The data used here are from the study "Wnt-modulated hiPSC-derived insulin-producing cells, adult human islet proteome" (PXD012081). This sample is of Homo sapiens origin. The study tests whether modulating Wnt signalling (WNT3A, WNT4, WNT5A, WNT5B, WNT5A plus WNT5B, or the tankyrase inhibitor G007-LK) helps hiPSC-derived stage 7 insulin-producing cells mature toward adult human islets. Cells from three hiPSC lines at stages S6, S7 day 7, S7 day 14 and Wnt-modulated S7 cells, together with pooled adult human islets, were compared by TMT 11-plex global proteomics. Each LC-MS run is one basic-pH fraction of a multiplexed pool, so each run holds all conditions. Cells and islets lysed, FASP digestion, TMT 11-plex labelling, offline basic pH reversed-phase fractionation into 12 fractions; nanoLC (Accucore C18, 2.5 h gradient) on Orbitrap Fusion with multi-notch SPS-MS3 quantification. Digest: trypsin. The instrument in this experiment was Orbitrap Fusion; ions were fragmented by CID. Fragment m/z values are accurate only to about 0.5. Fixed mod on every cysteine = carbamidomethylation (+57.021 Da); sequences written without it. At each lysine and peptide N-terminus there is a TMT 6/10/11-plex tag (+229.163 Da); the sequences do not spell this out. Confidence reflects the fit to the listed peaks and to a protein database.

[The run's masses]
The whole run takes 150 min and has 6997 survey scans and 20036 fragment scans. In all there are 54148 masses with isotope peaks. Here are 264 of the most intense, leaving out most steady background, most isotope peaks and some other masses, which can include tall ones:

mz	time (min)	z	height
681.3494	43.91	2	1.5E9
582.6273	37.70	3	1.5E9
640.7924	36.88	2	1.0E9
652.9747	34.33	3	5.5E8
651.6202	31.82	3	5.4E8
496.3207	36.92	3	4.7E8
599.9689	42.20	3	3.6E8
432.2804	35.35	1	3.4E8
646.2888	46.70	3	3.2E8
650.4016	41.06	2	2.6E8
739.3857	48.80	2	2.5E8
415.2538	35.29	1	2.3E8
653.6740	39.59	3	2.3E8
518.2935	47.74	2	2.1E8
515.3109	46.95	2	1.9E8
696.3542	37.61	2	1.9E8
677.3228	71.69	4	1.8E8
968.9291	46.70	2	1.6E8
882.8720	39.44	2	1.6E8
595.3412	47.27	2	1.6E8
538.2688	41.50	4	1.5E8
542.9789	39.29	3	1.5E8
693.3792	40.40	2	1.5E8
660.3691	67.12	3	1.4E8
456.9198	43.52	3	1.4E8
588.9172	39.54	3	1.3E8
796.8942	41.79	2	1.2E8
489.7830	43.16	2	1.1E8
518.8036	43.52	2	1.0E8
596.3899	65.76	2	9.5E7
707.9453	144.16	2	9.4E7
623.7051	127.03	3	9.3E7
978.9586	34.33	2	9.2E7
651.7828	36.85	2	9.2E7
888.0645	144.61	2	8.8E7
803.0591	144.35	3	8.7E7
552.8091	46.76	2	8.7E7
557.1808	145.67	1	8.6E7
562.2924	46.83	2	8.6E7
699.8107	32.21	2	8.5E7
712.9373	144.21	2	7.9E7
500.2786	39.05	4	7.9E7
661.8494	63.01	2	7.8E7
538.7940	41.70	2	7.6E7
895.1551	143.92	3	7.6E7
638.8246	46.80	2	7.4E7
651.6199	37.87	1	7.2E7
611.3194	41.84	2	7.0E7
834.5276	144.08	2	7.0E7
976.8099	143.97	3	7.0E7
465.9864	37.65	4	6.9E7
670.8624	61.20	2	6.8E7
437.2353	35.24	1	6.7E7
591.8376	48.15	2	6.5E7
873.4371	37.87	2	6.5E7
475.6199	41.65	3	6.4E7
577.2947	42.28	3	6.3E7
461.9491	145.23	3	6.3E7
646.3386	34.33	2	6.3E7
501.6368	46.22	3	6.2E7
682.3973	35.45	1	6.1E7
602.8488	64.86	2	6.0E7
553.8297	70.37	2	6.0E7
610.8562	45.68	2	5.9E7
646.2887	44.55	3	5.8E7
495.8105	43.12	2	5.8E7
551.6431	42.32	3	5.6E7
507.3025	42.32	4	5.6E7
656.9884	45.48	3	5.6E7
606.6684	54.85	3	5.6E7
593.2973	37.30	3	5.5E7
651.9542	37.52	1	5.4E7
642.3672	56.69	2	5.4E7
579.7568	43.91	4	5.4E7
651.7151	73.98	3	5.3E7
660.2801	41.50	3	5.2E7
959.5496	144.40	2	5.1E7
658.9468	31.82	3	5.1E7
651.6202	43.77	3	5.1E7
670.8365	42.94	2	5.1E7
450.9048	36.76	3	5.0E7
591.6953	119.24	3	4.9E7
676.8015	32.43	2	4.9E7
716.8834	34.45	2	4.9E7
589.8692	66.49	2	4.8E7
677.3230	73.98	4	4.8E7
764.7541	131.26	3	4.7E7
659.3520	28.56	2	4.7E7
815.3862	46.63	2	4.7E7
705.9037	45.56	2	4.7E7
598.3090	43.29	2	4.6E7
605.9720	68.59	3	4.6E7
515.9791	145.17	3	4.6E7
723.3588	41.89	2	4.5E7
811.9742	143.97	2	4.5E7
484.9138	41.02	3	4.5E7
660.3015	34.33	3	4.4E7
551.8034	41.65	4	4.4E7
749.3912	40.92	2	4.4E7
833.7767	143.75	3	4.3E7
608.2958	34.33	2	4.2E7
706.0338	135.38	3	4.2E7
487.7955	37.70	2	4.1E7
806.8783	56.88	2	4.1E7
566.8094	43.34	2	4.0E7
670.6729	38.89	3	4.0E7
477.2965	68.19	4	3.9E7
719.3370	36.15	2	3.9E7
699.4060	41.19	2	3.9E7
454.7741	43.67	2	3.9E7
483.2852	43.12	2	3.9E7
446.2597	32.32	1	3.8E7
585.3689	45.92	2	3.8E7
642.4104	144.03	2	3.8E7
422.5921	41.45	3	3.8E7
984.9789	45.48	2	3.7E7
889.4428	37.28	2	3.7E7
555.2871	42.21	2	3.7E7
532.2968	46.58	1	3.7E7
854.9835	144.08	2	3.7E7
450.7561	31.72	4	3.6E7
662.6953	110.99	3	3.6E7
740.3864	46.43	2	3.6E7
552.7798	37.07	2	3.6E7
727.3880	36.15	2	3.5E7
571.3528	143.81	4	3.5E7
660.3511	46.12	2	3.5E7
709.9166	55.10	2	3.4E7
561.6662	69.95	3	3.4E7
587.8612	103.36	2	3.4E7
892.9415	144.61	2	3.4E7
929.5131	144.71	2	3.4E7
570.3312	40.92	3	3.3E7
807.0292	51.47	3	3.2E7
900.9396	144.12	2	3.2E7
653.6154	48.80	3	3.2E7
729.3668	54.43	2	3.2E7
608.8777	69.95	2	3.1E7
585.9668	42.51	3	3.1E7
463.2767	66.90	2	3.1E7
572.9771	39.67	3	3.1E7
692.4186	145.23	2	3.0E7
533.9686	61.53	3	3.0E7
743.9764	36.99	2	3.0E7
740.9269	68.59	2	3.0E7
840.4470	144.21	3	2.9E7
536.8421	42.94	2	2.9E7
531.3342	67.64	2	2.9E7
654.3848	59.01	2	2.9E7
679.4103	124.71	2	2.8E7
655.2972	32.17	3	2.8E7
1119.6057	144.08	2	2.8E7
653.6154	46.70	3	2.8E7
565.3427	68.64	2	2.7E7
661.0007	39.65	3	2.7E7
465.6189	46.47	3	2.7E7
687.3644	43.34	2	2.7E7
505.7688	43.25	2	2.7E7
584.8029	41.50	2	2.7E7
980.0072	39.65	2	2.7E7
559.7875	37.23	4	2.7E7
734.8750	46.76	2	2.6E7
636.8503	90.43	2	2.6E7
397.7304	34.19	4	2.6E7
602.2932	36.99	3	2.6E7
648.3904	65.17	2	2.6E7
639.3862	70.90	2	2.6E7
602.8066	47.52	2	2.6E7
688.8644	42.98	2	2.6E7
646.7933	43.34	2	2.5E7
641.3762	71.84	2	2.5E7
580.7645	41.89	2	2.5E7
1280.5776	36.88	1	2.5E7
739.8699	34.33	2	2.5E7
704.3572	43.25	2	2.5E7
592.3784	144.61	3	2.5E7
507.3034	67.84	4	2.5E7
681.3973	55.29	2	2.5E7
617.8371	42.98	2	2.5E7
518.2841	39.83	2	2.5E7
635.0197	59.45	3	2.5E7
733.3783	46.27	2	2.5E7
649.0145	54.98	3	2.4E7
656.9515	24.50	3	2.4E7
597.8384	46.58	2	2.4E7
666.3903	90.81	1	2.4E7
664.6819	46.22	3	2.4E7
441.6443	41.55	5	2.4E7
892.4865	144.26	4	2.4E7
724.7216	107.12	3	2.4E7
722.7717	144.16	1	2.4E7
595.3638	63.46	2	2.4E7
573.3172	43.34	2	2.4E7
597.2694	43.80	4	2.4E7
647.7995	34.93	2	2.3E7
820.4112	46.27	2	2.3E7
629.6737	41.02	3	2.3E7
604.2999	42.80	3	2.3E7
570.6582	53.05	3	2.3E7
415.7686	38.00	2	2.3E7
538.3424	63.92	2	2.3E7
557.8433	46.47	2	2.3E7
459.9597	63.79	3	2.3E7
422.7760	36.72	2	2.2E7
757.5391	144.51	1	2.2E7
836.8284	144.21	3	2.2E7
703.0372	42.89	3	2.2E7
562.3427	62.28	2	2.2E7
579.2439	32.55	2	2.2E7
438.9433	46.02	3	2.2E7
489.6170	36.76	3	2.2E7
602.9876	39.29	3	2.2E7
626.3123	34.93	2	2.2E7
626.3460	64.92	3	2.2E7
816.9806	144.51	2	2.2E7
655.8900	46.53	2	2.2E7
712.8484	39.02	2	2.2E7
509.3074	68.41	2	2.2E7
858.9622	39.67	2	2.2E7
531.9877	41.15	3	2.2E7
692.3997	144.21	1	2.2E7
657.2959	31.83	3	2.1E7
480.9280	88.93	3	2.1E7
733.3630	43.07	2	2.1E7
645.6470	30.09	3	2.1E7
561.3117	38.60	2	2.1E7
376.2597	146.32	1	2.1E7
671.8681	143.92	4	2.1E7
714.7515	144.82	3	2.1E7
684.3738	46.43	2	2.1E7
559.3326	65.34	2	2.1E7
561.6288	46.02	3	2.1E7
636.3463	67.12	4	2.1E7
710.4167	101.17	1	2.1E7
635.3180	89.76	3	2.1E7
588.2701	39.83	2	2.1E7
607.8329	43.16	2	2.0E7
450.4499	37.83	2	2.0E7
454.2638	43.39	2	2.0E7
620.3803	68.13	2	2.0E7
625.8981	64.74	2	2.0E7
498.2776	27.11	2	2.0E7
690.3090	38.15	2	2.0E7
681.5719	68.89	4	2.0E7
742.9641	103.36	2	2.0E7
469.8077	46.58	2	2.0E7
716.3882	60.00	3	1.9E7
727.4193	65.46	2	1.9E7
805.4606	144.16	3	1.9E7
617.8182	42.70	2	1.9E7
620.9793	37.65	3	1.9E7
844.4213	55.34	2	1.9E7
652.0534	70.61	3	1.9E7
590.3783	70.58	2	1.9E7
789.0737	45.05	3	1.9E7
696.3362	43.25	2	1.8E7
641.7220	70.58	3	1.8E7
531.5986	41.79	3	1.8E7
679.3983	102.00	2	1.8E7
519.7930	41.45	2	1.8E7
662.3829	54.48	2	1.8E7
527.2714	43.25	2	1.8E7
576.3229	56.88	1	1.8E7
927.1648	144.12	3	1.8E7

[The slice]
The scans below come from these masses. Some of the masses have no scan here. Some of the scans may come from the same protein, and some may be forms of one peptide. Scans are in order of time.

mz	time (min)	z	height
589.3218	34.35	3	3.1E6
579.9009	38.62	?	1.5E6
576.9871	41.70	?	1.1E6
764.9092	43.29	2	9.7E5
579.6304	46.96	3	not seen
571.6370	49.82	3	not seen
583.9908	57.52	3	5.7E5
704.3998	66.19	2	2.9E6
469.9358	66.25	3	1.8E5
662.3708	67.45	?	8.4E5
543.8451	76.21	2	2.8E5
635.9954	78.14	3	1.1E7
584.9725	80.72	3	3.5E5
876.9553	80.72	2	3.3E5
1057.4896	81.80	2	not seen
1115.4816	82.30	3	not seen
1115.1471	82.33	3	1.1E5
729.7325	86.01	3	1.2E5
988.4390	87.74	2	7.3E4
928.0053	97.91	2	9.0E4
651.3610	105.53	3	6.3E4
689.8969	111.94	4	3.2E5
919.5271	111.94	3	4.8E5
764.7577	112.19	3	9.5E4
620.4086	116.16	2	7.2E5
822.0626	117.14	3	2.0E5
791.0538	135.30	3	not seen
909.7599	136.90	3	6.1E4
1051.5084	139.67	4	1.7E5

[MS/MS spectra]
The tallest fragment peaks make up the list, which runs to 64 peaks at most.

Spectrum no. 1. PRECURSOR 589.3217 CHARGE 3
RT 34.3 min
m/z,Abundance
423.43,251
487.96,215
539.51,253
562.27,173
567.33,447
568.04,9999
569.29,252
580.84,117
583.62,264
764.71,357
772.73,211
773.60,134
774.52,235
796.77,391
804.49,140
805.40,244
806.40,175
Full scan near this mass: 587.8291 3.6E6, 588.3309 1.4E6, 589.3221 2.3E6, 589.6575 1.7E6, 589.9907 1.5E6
Interpretation: SQAM(ox)EELKAER - 0.90
Protein: RNA polymerase-associated protein RTF1 homolog (RTF1, Q92541)
Peak labels:
796.77 b10^2
583.62 p-H2O^3
423.43 y5^2
487.96 y6^2

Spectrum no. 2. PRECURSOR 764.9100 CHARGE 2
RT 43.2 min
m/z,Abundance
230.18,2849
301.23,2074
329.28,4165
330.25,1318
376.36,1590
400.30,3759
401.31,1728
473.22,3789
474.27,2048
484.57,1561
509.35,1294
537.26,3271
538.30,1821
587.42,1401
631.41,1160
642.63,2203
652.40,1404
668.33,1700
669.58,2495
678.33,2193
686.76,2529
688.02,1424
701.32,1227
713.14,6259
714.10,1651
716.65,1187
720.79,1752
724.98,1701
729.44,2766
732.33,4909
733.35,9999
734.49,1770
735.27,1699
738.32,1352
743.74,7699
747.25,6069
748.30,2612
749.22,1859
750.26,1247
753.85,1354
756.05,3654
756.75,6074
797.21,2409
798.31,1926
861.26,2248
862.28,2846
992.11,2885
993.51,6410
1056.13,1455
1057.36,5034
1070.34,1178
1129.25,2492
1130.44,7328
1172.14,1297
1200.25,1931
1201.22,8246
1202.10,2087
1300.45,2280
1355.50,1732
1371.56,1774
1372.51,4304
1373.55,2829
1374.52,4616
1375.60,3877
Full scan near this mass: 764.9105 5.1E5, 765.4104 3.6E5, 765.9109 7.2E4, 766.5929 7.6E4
Interpretation: VAHMETSLGQAR - 0.99
Protein: Nestin (NES, P48681)
Peak labels:
756.75 p-NH3^2
732.33 y7
329.28 b1
400.30 b2
756.05 p-H2O^2
537.26 b3
1129.25 y10
797.21 b5
861.26 y8
301.23 a1
668.33 b4
509.35 a3
631.41 y6

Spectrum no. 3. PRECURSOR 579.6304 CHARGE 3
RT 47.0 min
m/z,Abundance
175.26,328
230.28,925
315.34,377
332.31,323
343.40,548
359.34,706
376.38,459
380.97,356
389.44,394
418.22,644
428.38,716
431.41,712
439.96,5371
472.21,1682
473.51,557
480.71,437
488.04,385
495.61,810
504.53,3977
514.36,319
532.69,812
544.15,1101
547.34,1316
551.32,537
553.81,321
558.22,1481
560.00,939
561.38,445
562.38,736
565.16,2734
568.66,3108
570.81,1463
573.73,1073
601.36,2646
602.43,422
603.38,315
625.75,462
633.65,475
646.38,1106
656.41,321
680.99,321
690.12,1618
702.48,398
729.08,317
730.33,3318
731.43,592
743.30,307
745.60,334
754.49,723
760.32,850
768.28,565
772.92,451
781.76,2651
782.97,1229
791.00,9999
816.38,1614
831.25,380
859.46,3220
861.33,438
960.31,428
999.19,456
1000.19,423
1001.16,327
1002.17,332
Interpretation: ELEEETNAFNRR - 0.99
Protein: Septin-8 (SEPTIN8, Q92599)
Peak labels:
439.96 y7^2
504.53 y8^2
730.33 b4
859.46 b5
568.66 y9^2
781.76 b11^2
601.36 b3
472.21 b2
690.12 y11^2
646.38 y5-NH3
560.00 y9-H2O^2
760.32 y6-NH3
359.34 b1
731.43 b4 13C
480.71 b6^2
602.43 b3 13C
389.44 y6^2
175.26 y1

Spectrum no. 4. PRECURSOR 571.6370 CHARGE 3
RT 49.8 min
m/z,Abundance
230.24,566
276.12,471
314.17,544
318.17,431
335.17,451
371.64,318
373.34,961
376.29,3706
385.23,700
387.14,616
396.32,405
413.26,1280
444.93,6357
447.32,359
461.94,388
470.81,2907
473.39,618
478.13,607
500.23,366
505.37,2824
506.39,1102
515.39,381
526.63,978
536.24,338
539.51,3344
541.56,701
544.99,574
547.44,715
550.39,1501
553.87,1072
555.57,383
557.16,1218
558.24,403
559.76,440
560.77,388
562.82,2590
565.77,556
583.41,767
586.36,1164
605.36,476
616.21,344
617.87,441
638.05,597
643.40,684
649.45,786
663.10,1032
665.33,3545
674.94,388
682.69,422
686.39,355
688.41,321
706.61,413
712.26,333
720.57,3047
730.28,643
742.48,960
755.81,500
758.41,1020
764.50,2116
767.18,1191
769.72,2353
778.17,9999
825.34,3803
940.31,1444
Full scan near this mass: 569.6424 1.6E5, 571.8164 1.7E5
Interpretation: WKDYNCNVR - 0.99
Protein: Regenerating islet-derived protein 3-alpha (REG3A, Q06141)
Peak labels:
444.93 b3^2
825.34 y6
720.57 b7^2
470.81 y7^2
769.72 b8^2
940.31 y7
413.26 y6^2
526.63 b4^2
649.45 y8^2
583.41 b5^2

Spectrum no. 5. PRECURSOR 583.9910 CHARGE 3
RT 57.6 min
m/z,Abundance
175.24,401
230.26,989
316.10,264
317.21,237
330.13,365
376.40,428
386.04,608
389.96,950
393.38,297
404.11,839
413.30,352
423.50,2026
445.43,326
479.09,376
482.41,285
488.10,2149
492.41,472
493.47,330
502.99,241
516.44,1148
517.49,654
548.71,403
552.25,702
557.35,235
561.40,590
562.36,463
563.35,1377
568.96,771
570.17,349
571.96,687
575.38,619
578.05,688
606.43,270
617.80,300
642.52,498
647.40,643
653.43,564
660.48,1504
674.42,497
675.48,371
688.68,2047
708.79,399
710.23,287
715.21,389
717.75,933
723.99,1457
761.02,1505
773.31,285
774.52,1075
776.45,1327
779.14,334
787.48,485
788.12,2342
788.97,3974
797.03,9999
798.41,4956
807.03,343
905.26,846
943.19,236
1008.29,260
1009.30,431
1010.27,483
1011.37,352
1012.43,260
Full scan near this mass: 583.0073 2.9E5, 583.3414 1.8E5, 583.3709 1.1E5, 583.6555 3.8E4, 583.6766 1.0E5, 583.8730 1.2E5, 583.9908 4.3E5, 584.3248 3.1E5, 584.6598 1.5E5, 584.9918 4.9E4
Interpretation: SQAMEELKAER - 0.99
Protein: RNA polymerase-associated protein RTF1 homolog (RTF1, Q92541)
Peak labels:
488.10 y6^2
688.68 b8^2
423.50 y5^2
723.99 b9^2
776.45 b5
516.44 b3
717.75 y10^2
905.26 b6
647.40 b4
653.43 y9^2
175.24 y1
445.43 b2

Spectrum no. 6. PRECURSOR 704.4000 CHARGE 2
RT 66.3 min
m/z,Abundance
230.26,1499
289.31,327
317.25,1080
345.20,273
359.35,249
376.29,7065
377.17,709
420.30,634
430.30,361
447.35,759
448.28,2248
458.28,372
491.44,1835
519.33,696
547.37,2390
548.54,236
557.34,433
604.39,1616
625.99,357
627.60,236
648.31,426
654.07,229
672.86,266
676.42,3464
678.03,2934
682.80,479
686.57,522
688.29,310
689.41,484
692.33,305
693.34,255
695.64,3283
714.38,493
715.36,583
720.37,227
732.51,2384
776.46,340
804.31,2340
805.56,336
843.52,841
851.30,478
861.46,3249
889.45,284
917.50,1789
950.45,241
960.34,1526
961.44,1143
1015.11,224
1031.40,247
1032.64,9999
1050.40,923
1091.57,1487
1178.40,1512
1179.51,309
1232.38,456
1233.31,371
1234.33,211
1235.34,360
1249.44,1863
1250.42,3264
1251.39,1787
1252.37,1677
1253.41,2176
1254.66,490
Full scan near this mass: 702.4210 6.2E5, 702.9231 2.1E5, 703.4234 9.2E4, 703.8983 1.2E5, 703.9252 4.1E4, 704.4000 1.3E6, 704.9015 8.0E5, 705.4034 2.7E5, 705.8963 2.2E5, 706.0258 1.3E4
Interpretation: SMVEQLDK - 0.90; alternatively DLVMGTDAK - 0.05
Different peptides fit this precursor.
Protein: BRCA2 and CDKN1A-interacting protein (BCCIP, Q9P287)
Peak labels, assuming the first:
1032.64 b7
376.29 y1
676.42 b4
695.64 p-H2O^2
861.46 y5
547.37 b3
732.51 y4
804.31 b5
448.28 b2
491.44 y2
917.50 b6
604.39 y3
1091.57 y7
317.25 b1
843.52 y5-H2O
377.17 y1 13C
519.33 a3
420.30 a2
715.36 y4-NH3
714.38 y4-H2O
430.30 b2-H2O
776.46 a5
289.31 a1
359.35 y1-NH3
548.54 b3 13C

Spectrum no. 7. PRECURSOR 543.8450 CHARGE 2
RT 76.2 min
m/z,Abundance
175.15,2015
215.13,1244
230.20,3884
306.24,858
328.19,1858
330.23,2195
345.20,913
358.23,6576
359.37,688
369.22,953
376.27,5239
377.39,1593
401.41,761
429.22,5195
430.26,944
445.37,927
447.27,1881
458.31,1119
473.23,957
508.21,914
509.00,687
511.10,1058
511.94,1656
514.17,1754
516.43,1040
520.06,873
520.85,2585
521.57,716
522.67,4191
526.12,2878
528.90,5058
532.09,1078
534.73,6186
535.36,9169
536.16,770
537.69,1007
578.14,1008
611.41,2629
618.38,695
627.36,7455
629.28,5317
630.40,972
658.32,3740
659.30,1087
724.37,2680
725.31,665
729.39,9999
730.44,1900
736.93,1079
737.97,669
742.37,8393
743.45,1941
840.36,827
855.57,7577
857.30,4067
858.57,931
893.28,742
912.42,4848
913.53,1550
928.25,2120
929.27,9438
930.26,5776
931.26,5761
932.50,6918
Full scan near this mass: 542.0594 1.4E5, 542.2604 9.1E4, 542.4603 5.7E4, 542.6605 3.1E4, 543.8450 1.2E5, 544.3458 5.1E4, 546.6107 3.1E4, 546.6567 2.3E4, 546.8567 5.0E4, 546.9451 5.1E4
Interpretation: QALSLLGR - 0.99
Protein: Mitogen-activated protein kinase 7 (MAPK7, Q13164)
Peak labels:
729.39 y7
742.37 b5
855.57 b6
358.23 b1
534.73 p-H2O^2
629.28 b4
429.22 b2
912.42 b7
658.32 y6
724.37 b5-H2O
330.23 a1
175.15 y1
743.45 b5 13C
730.44 y7 13C
913.53 b7 13C
458.31 y4
659.30 y6 13C
630.40 b4 13C
430.26 b2 13C
345.20 y3
359.37 b1 13C

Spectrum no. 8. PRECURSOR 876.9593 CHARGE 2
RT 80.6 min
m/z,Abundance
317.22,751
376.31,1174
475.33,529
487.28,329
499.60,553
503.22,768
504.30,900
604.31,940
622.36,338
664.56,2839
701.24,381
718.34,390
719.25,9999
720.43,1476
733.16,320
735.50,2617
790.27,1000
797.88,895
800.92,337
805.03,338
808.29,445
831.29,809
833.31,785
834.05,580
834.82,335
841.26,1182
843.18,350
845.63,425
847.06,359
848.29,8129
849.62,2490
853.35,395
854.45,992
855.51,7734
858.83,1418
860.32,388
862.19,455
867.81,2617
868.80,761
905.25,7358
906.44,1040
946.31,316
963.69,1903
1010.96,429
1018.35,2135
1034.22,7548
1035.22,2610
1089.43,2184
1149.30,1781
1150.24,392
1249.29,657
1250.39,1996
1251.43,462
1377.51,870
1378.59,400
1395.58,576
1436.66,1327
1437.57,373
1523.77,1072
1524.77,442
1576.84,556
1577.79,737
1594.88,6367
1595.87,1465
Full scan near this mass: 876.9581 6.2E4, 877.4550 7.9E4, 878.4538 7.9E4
Interpretation: SWTDADLACQK - 0.90
Protein: Regenerating islet-derived protein 3-alpha (REG3A, Q06141)
Peak labels:
719.25 b4
848.29 y5
1034.22 y7
905.25 b6
735.50 y4
867.81 p-H2O^2
1035.22 y7 13C
1089.43 b8
1018.35 b7
1250.39 y9
963.69 y6
1149.30 y8
720.43 b4 13C
1436.66 y10
376.31 y1
906.44 b6 13C
790.27 b5
604.31 b3
504.30 y2
1377.51 b10
831.29 y5-NH3
503.22 b2
317.22 b1
1249.29 b9
475.33 a2
1251.43 y9 13C
1378.59 b10 13C
1150.24 y8 13C
718.34 y4-NH3
701.24 b4-H2O
1437.57 y10 13C
487.28 y2-NH3
946.31 y6-NH3

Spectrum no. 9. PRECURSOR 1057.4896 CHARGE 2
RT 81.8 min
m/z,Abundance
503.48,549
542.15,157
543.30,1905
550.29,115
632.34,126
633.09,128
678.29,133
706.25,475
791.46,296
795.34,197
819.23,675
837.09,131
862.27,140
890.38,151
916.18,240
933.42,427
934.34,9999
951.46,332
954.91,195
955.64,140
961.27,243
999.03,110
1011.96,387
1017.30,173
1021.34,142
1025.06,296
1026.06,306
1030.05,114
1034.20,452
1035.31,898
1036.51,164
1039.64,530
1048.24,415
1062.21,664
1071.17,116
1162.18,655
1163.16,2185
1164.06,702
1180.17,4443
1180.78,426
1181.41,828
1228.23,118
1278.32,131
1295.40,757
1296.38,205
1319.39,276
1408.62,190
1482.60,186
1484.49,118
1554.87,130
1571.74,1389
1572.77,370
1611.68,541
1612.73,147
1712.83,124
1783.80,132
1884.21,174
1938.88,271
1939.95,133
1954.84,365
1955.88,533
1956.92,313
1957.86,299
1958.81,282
Interpretation: TD(-h2o)DYLDQPCYETINR - 0.40; alternatively TDD(-h2o)YLDQPCYETINR - 0.40; alternatively T(-h2o)DDYLDQPCYETINR - 0.10
These differ only in where the modification sits.
Protein: Rab GDP dissociation inhibitor beta (GDI2, P50395)
Peak labels, assuming the first:
934.34 b6
1180.17 y9
543.30 b3
1571.74 y12
1035.31 y8-NH3
1295.40 y10
819.23 b5
1062.21 b7
1611.68 b11
706.25 b4
1572.77 y12 13C
791.46 a5
1319.39 b9
916.18 b6-H2O
1296.38 y10 13C
795.34 y6
1482.60 b10
1036.51 y8-NH3 13C
1612.73 b11 13C

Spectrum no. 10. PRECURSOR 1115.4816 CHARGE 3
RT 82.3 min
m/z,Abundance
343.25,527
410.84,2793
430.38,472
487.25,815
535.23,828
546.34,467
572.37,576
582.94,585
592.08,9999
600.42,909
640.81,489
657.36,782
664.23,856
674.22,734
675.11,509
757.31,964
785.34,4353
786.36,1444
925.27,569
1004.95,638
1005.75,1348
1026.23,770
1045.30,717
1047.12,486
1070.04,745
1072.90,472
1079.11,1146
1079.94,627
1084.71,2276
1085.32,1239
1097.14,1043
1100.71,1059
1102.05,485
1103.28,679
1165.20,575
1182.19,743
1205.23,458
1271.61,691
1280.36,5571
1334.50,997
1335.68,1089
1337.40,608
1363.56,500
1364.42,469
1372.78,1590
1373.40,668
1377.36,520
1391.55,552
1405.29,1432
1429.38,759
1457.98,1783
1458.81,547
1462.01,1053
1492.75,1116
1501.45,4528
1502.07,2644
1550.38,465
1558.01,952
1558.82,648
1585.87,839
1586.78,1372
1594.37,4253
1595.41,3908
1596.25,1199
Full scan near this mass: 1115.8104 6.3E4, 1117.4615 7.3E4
Interpretation: LSGLGQPYCECSSGYTGDSCDREISCR as its M+1 isotope - 0.95
Protein: Slit homolog 2 protein (SLIT2, O94813)
Peak labels:
592.08 y9^2
1280.36 y21^2
1501.45 y26^2
785.34 b6
410.84 y6^2
1457.98 y25^2
1372.78 y23^2
786.36 b6 13C
1405.29 b23^2
1005.75 y17^2
1462.01 b24^2
1334.50 b10
600.42 b4
664.23 y5
535.23 y4
487.25 b3
657.36 b5
1429.38 y24^2
1070.04 y18^2
572.37 a4
925.27 y16^2
343.25 b1
1363.56 y23-H2O^2
430.38 b2
1205.23 b20^2

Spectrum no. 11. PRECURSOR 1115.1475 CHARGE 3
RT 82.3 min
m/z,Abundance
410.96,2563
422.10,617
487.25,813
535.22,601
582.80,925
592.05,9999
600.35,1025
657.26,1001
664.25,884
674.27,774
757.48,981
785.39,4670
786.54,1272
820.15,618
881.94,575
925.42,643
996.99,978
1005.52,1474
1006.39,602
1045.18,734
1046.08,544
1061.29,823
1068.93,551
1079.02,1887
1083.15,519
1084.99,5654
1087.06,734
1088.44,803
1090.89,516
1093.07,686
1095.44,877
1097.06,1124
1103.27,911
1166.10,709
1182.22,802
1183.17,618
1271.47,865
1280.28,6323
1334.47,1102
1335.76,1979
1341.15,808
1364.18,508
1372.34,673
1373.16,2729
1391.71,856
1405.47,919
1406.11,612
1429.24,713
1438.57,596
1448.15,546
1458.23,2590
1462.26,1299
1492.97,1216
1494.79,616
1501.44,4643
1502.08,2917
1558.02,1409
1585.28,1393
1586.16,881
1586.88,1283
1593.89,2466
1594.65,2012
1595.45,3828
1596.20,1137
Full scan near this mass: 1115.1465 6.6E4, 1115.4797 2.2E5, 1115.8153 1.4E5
Interpretation: LSGLGQPYCECSSGYTGDSCDREISCR - 0.99
Protein: Slit homolog 2 protein (SLIT2, O94813)
Peak labels:
592.05 y9^2
1280.28 y21^2
785.39 b6
1501.44 y26^2
410.96 y6^2
1005.52 y17^2
1585.28 b26^2
786.54 b6 13C
1334.47 b10
600.35 b4
657.26 b5
757.48 a6
1405.47 b23^2
664.25 y5
1095.44 y8
487.25 b3
1182.22 y9
1429.24 y24^2
1372.34 y23^2
925.42 y16^2
820.15 y6
1183.17 y9 13C
422.10 y3
1494.79 b11
535.22 y4
1438.57 y12-NH3
881.94 y15^2

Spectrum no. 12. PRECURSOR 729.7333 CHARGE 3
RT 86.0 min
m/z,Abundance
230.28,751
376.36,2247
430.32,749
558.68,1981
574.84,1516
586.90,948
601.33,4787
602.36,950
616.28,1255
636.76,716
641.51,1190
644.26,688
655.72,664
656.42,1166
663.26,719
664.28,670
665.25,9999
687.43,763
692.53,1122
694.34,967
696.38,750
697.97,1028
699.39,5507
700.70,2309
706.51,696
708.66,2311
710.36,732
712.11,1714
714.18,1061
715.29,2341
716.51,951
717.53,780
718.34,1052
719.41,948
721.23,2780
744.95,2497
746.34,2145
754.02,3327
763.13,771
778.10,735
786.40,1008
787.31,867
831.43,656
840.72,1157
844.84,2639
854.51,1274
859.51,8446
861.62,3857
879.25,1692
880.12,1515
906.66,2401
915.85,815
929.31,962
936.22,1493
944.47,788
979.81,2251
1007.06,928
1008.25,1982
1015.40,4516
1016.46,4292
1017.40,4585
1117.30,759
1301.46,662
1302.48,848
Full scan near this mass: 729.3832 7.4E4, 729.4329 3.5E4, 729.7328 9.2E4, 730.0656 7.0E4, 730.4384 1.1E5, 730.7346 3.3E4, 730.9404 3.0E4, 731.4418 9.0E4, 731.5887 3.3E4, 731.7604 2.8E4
Interpretation: SLGEQDQMTLRPPEK - 0.99
Protein: Nestin (NES, P48681)
Peak labels:
665.25 y9^2
859.51 b6
699.39 y4
601.33 y8^2 or b9-H2O^2
744.95 b11^2
906.66 b14^2
376.36 y1
936.22 y14^2
616.28 b4
786.40 y11^2
586.90 y13^3
430.32 b2
831.43 a6

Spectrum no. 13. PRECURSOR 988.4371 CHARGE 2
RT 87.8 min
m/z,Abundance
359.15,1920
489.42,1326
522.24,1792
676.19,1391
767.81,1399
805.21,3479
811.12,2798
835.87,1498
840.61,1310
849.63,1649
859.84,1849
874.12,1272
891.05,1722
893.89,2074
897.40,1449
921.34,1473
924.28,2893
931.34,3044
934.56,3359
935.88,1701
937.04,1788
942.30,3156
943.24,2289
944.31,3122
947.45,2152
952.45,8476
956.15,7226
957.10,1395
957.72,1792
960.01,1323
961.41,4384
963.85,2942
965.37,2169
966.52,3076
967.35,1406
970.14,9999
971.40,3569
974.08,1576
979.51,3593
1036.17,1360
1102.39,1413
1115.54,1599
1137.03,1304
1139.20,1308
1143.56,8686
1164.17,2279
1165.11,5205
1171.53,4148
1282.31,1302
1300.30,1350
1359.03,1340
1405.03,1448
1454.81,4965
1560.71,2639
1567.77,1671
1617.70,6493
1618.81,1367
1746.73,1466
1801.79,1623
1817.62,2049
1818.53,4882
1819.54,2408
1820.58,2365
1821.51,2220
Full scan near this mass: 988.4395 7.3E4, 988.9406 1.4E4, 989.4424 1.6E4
Interpretation: EGPYECAECEISFR - 0.99
Protein: Zinc finger protein 777 (ZNF777, Q9ULD5)
Peak labels:
1617.70 y13
1454.81 b10
1171.53 y9
979.51 p-H2O^2
805.21 b5
1560.71 y12
965.37 b6
947.45 b6-H2O
359.15 b1
522.24 y4
1567.77 b11
1801.79 b13
676.19 b4
1618.81 y13 13C

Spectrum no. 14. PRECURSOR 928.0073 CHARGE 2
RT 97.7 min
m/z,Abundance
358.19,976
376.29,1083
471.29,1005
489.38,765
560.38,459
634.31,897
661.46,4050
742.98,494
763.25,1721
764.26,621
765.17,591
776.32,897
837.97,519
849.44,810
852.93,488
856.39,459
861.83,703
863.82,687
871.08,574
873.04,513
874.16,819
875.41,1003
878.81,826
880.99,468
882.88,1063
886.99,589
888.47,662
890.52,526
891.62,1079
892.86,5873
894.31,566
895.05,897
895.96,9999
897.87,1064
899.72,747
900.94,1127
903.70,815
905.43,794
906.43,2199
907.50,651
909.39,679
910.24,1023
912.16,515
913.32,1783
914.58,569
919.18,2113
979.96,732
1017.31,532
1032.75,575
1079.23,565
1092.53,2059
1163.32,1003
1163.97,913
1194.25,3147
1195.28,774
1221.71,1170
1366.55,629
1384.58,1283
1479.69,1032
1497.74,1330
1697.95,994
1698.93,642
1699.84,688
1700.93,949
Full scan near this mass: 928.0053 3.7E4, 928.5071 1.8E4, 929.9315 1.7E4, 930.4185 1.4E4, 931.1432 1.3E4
Interpretation: QLYEGCVDTALK - 0.99
Protein: WD repeat-containing protein 35 (WDR35, Q9P2L0)
Peak labels:
661.46 y4
1194.25 b8
919.18 p-H2O^2
1092.53 y8
763.25 b4
1497.74 y11
1384.58 y10
1221.71 y9
376.29 y1
1479.69 b11
471.29 b2
875.41 y6
358.19 b1
634.31 b3
776.32 y5
1195.28 b8 13C
489.38 y2
764.26 b4 13C
560.38 y3

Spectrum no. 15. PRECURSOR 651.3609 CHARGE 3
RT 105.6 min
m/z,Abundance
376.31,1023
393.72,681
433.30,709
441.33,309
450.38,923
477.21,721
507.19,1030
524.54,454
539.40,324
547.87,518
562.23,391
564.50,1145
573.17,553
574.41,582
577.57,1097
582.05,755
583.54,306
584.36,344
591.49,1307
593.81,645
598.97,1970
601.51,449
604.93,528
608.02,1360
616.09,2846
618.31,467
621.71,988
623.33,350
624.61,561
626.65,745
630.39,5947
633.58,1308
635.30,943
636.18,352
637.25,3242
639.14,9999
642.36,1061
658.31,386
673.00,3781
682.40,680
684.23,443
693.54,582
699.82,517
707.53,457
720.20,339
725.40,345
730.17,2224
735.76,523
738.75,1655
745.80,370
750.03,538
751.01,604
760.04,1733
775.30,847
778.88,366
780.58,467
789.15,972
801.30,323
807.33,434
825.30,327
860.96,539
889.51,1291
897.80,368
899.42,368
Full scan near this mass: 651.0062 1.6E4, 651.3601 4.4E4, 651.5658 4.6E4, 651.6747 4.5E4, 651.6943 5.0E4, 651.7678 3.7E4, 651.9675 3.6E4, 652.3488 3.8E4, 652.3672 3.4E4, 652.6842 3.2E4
Interpretation: HYQQLLDSFNTK - 0.99
Protein: Dedicator of cytokinesis protein 4 (DOCK4, Q8N1I0)
Peak labels:
639.14 y9-H2O^2
630.39 a3
598.97 b8-H2O^2
738.75 b10^2 or y4
608.02 b8^2
591.49 y3
564.50 b7^2
507.19 b6^2
376.31 y1
789.15 b11^2
450.38 b5^2
658.31 b3

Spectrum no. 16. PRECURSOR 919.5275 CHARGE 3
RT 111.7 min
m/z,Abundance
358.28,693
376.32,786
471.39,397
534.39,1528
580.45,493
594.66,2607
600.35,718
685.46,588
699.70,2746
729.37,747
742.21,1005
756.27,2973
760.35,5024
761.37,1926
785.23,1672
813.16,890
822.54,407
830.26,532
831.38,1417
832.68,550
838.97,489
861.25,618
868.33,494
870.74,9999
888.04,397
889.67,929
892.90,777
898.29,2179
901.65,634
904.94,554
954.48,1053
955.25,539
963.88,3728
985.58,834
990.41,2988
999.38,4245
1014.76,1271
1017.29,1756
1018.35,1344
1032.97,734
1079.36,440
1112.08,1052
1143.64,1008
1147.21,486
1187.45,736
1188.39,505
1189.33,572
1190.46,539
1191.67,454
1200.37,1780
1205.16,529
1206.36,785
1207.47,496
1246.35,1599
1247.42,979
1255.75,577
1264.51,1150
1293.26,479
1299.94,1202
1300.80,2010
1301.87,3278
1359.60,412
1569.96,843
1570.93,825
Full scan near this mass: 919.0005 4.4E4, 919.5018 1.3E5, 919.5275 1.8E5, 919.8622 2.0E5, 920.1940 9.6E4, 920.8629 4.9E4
Interpretation: QIEETKPLLGGDVSAPEGTK - 0.99
Protein: C-Maf-inducing protein (CMIP, Q8IY22)
Peak labels:
870.74 b12^2
760.35 y5
999.38 b15^2
963.88 y15^2 or b14^2
990.41 b15-H2O^2 or b15-NH3^2
756.27 b9^2
699.70 b8^2
761.37 y5 13C
1200.37 y19^2
1017.29 y8
785.23 y14^2
1246.35 y11
534.39 y3
831.38 y6
1018.35 y8 13C
1014.76 y16^2
954.48 b14-H2O^2
1112.08 b17^2
1143.64 y18^2
742.21 y5-H2O
1247.42 y11 13C
813.16 b11^2
1569.96 y14
1570.93 y14 13C
376.32 y1
729.37 b4
1187.45 b6
600.35 b3
830.26 b5
1188.39 b6 13C
1079.36 y17^2
1359.60 y12
471.39 b2

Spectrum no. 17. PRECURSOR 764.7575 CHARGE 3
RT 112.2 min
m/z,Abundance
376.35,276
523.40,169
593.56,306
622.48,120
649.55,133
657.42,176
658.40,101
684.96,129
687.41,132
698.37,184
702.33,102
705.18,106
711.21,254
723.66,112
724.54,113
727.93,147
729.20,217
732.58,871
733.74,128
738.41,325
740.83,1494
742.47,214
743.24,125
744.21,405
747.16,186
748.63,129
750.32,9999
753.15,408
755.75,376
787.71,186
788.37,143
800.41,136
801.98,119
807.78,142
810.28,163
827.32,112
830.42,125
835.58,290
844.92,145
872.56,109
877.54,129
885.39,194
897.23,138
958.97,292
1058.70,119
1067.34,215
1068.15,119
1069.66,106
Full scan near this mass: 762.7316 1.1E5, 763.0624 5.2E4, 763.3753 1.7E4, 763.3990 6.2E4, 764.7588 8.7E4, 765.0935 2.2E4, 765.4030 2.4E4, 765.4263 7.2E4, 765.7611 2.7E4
Interpretation: none found

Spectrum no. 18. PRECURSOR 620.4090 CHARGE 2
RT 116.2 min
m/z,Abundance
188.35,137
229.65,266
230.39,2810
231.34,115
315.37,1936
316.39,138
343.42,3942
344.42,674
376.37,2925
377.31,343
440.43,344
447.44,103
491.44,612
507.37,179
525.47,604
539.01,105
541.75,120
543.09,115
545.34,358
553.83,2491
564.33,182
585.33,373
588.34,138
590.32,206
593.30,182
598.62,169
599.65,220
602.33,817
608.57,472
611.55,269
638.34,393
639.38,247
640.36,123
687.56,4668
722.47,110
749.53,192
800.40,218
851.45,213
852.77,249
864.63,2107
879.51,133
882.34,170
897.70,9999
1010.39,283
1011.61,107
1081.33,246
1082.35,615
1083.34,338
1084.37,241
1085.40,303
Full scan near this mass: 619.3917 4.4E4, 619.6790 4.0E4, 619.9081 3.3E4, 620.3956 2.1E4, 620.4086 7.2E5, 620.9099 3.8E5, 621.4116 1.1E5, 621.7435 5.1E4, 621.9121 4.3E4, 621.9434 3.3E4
Interpretation: LPIPVDK - 0.85; alternatively LPLPVDK - 0.10
Mass alone cannot separate the I and L versions.
Protein: Dedicator of cytokinesis protein 4 (DOCK4, Q8N1I0) (or a close relative)
Peak labels, assuming the first:
897.70 y6
687.56 y4
343.42 b1
376.37 y1
864.63 b6
315.37 a1
491.44 y2
525.47 a3
440.43 b2
377.31 y1 13C
611.55 p-H2O^2

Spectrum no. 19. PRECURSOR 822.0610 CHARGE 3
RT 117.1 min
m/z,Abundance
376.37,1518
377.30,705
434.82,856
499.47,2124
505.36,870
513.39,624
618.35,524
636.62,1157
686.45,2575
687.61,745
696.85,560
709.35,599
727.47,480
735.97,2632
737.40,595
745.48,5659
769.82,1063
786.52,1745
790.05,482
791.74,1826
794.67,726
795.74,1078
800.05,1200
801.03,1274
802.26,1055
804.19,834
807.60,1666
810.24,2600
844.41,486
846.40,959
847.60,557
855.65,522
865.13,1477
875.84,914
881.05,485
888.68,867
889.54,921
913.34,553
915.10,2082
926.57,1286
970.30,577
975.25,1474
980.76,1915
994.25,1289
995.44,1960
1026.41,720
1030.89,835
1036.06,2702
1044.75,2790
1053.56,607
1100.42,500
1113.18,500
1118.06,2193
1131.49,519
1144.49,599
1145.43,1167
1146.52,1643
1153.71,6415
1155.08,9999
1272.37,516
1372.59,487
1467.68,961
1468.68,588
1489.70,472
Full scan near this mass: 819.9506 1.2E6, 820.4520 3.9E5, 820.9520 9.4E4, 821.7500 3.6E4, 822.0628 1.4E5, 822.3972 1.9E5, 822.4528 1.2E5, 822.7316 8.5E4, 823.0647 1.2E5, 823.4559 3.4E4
Interpretation: FQMTQEVVCDECPNVK with a sodium ion in place of a proton (+21.982 Da); the site is not settled - 0.90
Protein: DnaJ homolog subfamily B member 11 (DNAJB11, Q9UBS4)
Peak labels:
745.48 b10^2
1044.75 b15^2 or y15^2
735.97 y10^2
810.24 b11^2
686.45 y9^2 or y4
915.10 y13^2
995.44 b14^2
980.76 y14^2
865.13 b5
975.25 y6
994.25 b6
800.05 y11^2
636.62 y8^2
846.40 y5
889.54 b12^2
847.60 y5 13C
1272.37 y8
1489.70 b10

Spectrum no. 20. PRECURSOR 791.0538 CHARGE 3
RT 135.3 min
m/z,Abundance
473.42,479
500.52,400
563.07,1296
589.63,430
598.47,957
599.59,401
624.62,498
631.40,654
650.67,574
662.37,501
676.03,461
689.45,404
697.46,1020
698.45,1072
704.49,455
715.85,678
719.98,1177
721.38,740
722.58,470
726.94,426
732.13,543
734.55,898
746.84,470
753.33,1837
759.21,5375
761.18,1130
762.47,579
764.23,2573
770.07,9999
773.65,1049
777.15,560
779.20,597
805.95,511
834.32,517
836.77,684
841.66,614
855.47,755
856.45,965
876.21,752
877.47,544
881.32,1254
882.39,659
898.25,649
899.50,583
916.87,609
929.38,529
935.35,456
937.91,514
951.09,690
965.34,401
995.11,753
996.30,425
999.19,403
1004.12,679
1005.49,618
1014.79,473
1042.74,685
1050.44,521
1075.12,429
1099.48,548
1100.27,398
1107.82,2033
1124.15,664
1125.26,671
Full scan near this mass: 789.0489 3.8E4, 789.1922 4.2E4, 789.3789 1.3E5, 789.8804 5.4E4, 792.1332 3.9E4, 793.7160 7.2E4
Interpretation: YEQACNEFTTHVM(ox)NLLR - 0.99
Protein: Pre-B-cell leukemia transcription factor 2 (PBX2, P40425) (or a close relative)
Peak labels:
881.32 b5 or y7-NH3
761.18 y6
721.38 b4
662.37 y5

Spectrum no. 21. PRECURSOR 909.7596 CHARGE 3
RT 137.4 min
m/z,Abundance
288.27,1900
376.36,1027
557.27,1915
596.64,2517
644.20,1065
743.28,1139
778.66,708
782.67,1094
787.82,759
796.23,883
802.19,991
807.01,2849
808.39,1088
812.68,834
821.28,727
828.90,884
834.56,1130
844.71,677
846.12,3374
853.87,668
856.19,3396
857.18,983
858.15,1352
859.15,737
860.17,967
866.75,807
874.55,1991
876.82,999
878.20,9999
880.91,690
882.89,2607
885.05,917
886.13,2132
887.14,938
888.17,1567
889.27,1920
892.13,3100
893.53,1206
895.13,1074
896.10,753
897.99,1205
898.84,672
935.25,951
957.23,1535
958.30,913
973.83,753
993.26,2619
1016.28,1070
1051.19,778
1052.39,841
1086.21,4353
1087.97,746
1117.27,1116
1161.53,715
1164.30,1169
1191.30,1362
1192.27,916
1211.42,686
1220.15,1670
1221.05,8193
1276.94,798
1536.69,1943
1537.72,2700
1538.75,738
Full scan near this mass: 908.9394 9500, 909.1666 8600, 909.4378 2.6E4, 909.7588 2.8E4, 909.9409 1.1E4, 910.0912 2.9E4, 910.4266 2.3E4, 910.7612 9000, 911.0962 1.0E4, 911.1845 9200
Interpretation: D(-h2o)GMEYPFIGEGEPHVDGEPGDLR - 0.60; alternatively DGME(-h2o)YPFIGEGEPHVDGEPGDLR - 0.30
These differ only in where the modification sits.
Protein: DnaJ homolog subfamily B member 11 (DNAJB11, Q9UBS4)
Peak labels, assuming the first:
1086.21 b18^2
807.01 b5
993.26 b16^2
596.64 y11^2
886.13 b6-H2O or b14^2
557.27 y5
1220.15 b21^2
957.23 y9
1191.30 y11
858.15 y8
1164.30 b8
743.28 y7
782.67 y15^2
808.39 b13-H2O^2
644.20 b4
876.82 b14-H2O^2
935.25 b15^2
1192.27 y11 13C
958.30 y9 13C
1276.94 b22^2
1051.19 b7
859.15 y8 13C
1211.42 b21-H2O^2

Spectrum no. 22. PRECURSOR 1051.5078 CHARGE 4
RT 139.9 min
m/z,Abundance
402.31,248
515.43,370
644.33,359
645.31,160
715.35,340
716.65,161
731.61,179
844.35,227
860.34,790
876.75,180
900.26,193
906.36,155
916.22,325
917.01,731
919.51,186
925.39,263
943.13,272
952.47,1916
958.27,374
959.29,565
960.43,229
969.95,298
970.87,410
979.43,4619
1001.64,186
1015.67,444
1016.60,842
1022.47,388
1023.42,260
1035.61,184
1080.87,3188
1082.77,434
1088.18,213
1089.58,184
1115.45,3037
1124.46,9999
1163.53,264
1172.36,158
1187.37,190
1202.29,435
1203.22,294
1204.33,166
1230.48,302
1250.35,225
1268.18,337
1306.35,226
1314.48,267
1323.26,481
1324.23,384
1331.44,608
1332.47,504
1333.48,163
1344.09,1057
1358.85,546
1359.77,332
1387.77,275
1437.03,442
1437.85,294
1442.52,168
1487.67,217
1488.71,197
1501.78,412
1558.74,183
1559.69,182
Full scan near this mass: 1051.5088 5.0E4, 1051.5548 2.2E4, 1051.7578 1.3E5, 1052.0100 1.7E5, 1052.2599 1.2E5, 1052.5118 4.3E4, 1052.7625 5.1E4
Interpretation: WEDTVEKDQELAQESPPGM(ox)AGVENEDEAELNLR - 0.98
Protein: Nestin (NES, P48681)
Peak labels:
1124.46 b15^2
979.43 y18^2
1080.87 b14^2
1115.45 y28^3
952.47 b12^2
860.34 b5
1331.44 y11
959.29 y8
1332.47 y11 13C
1323.26 b19^2
1202.29 y10
1022.47 y19^2
644.33 y5
715.35 y6
1203.22 y10 13C
402.31 y3
960.43 y8 13C
844.35 y7
1487.67 y13
1488.71 y13 13C
645.31 y5 13C

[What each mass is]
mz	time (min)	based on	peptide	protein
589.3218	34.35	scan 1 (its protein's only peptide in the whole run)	SQAM(ox)EELKAER	RTF1 (rests on one peptide)
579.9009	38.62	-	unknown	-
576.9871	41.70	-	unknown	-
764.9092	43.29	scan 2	VAHMETSLGQAR	NES
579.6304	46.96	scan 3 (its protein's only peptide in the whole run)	ELEEETNAFNRR	SEPTIN8 (rests on one peptide)
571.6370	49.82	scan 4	WKDYNCNVR	REG3A
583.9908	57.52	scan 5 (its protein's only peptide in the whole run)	SQAMEELKAER	RTF1 (rests on one peptide)
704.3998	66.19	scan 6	SMVEQLDK	BCCIP
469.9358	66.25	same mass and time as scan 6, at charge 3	SMVEQLDK	BCCIP
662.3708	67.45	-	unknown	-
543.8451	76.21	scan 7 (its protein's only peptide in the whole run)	QALSLLGR	MAPK7 (rests on one peptide)
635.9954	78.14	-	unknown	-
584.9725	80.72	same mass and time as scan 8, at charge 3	SWTDADLACQK	REG3A
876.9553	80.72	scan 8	SWTDADLACQK	REG3A
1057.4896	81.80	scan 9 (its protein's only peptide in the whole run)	TD(-h2o)DYLDQPCYETINR (site uncertain)	GDI2 (rests on one peptide)
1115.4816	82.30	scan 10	LSGLGQPYCECSSGYTGDSCDREISCR as its M+1 isotope	SLIT2
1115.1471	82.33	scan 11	LSGLGQPYCECSSGYTGDSCDREISCR	SLIT2
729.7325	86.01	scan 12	SLGEQDQMTLRPPEK	NES
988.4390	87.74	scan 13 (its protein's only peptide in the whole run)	EGPYECAECEISFR	ZNF777 (rests on one peptide)
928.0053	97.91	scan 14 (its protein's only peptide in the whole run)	QLYEGCVDTALK	WDR35 (rests on one peptide)
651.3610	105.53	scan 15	HYQQLLDSFNTK	DOCK4
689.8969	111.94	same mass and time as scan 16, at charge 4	QIEETKPLLGGDVSAPEGTK	CMIP
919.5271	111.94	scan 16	QIEETKPLLGGDVSAPEGTK	CMIP
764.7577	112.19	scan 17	unknown	-
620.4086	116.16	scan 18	LPIPVDK	DOCK4 (or a close relative)
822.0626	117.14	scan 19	FQMTQEVVCDECPNVK + a sodium ion in place of a proton (+21.982 Da) (site open)	DNAJB11
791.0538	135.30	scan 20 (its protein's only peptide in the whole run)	YEQACNEFTTHVM(ox)NLLR	PBX2 (or a close relative) (rests on one peptide)
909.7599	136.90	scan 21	D(-h2o)GMEYPFIGEGEPHVDGEPGDLR (site uncertain)	DNAJB11
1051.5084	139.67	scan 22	WEDTVEKDQELAQESPPGM(ox)AGVENEDEAELNLR	NES

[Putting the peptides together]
- Scans 2, 12 and 22: 3 peptides of Nestin (NES, P48681). These scans cover residues 197-208, 768-782 and 951-983 of its 1621 residues.
- Scans 4 and 8: 2 peptides of Regenerating islet-derived protein 3-alpha (REG3A, Q06141). These scans cover residues 60-70 and 158-166 of its 175 residues.
- Scans 15 and 18: 2 peptides of Dedicator of cytokinesis protein 4 (DOCK4, Q8N1I0). These scans cover residues 473-479 and 930-941 of its 1966 residues. 1 of the peptides could also come from a close relative.
- Scans 19 and 21: 2 peptides of DnaJ homolog subfamily B member 11 (DNAJB11, Q9UBS4). These scans cover residues 185-200 and 218-240 of its 358 residues.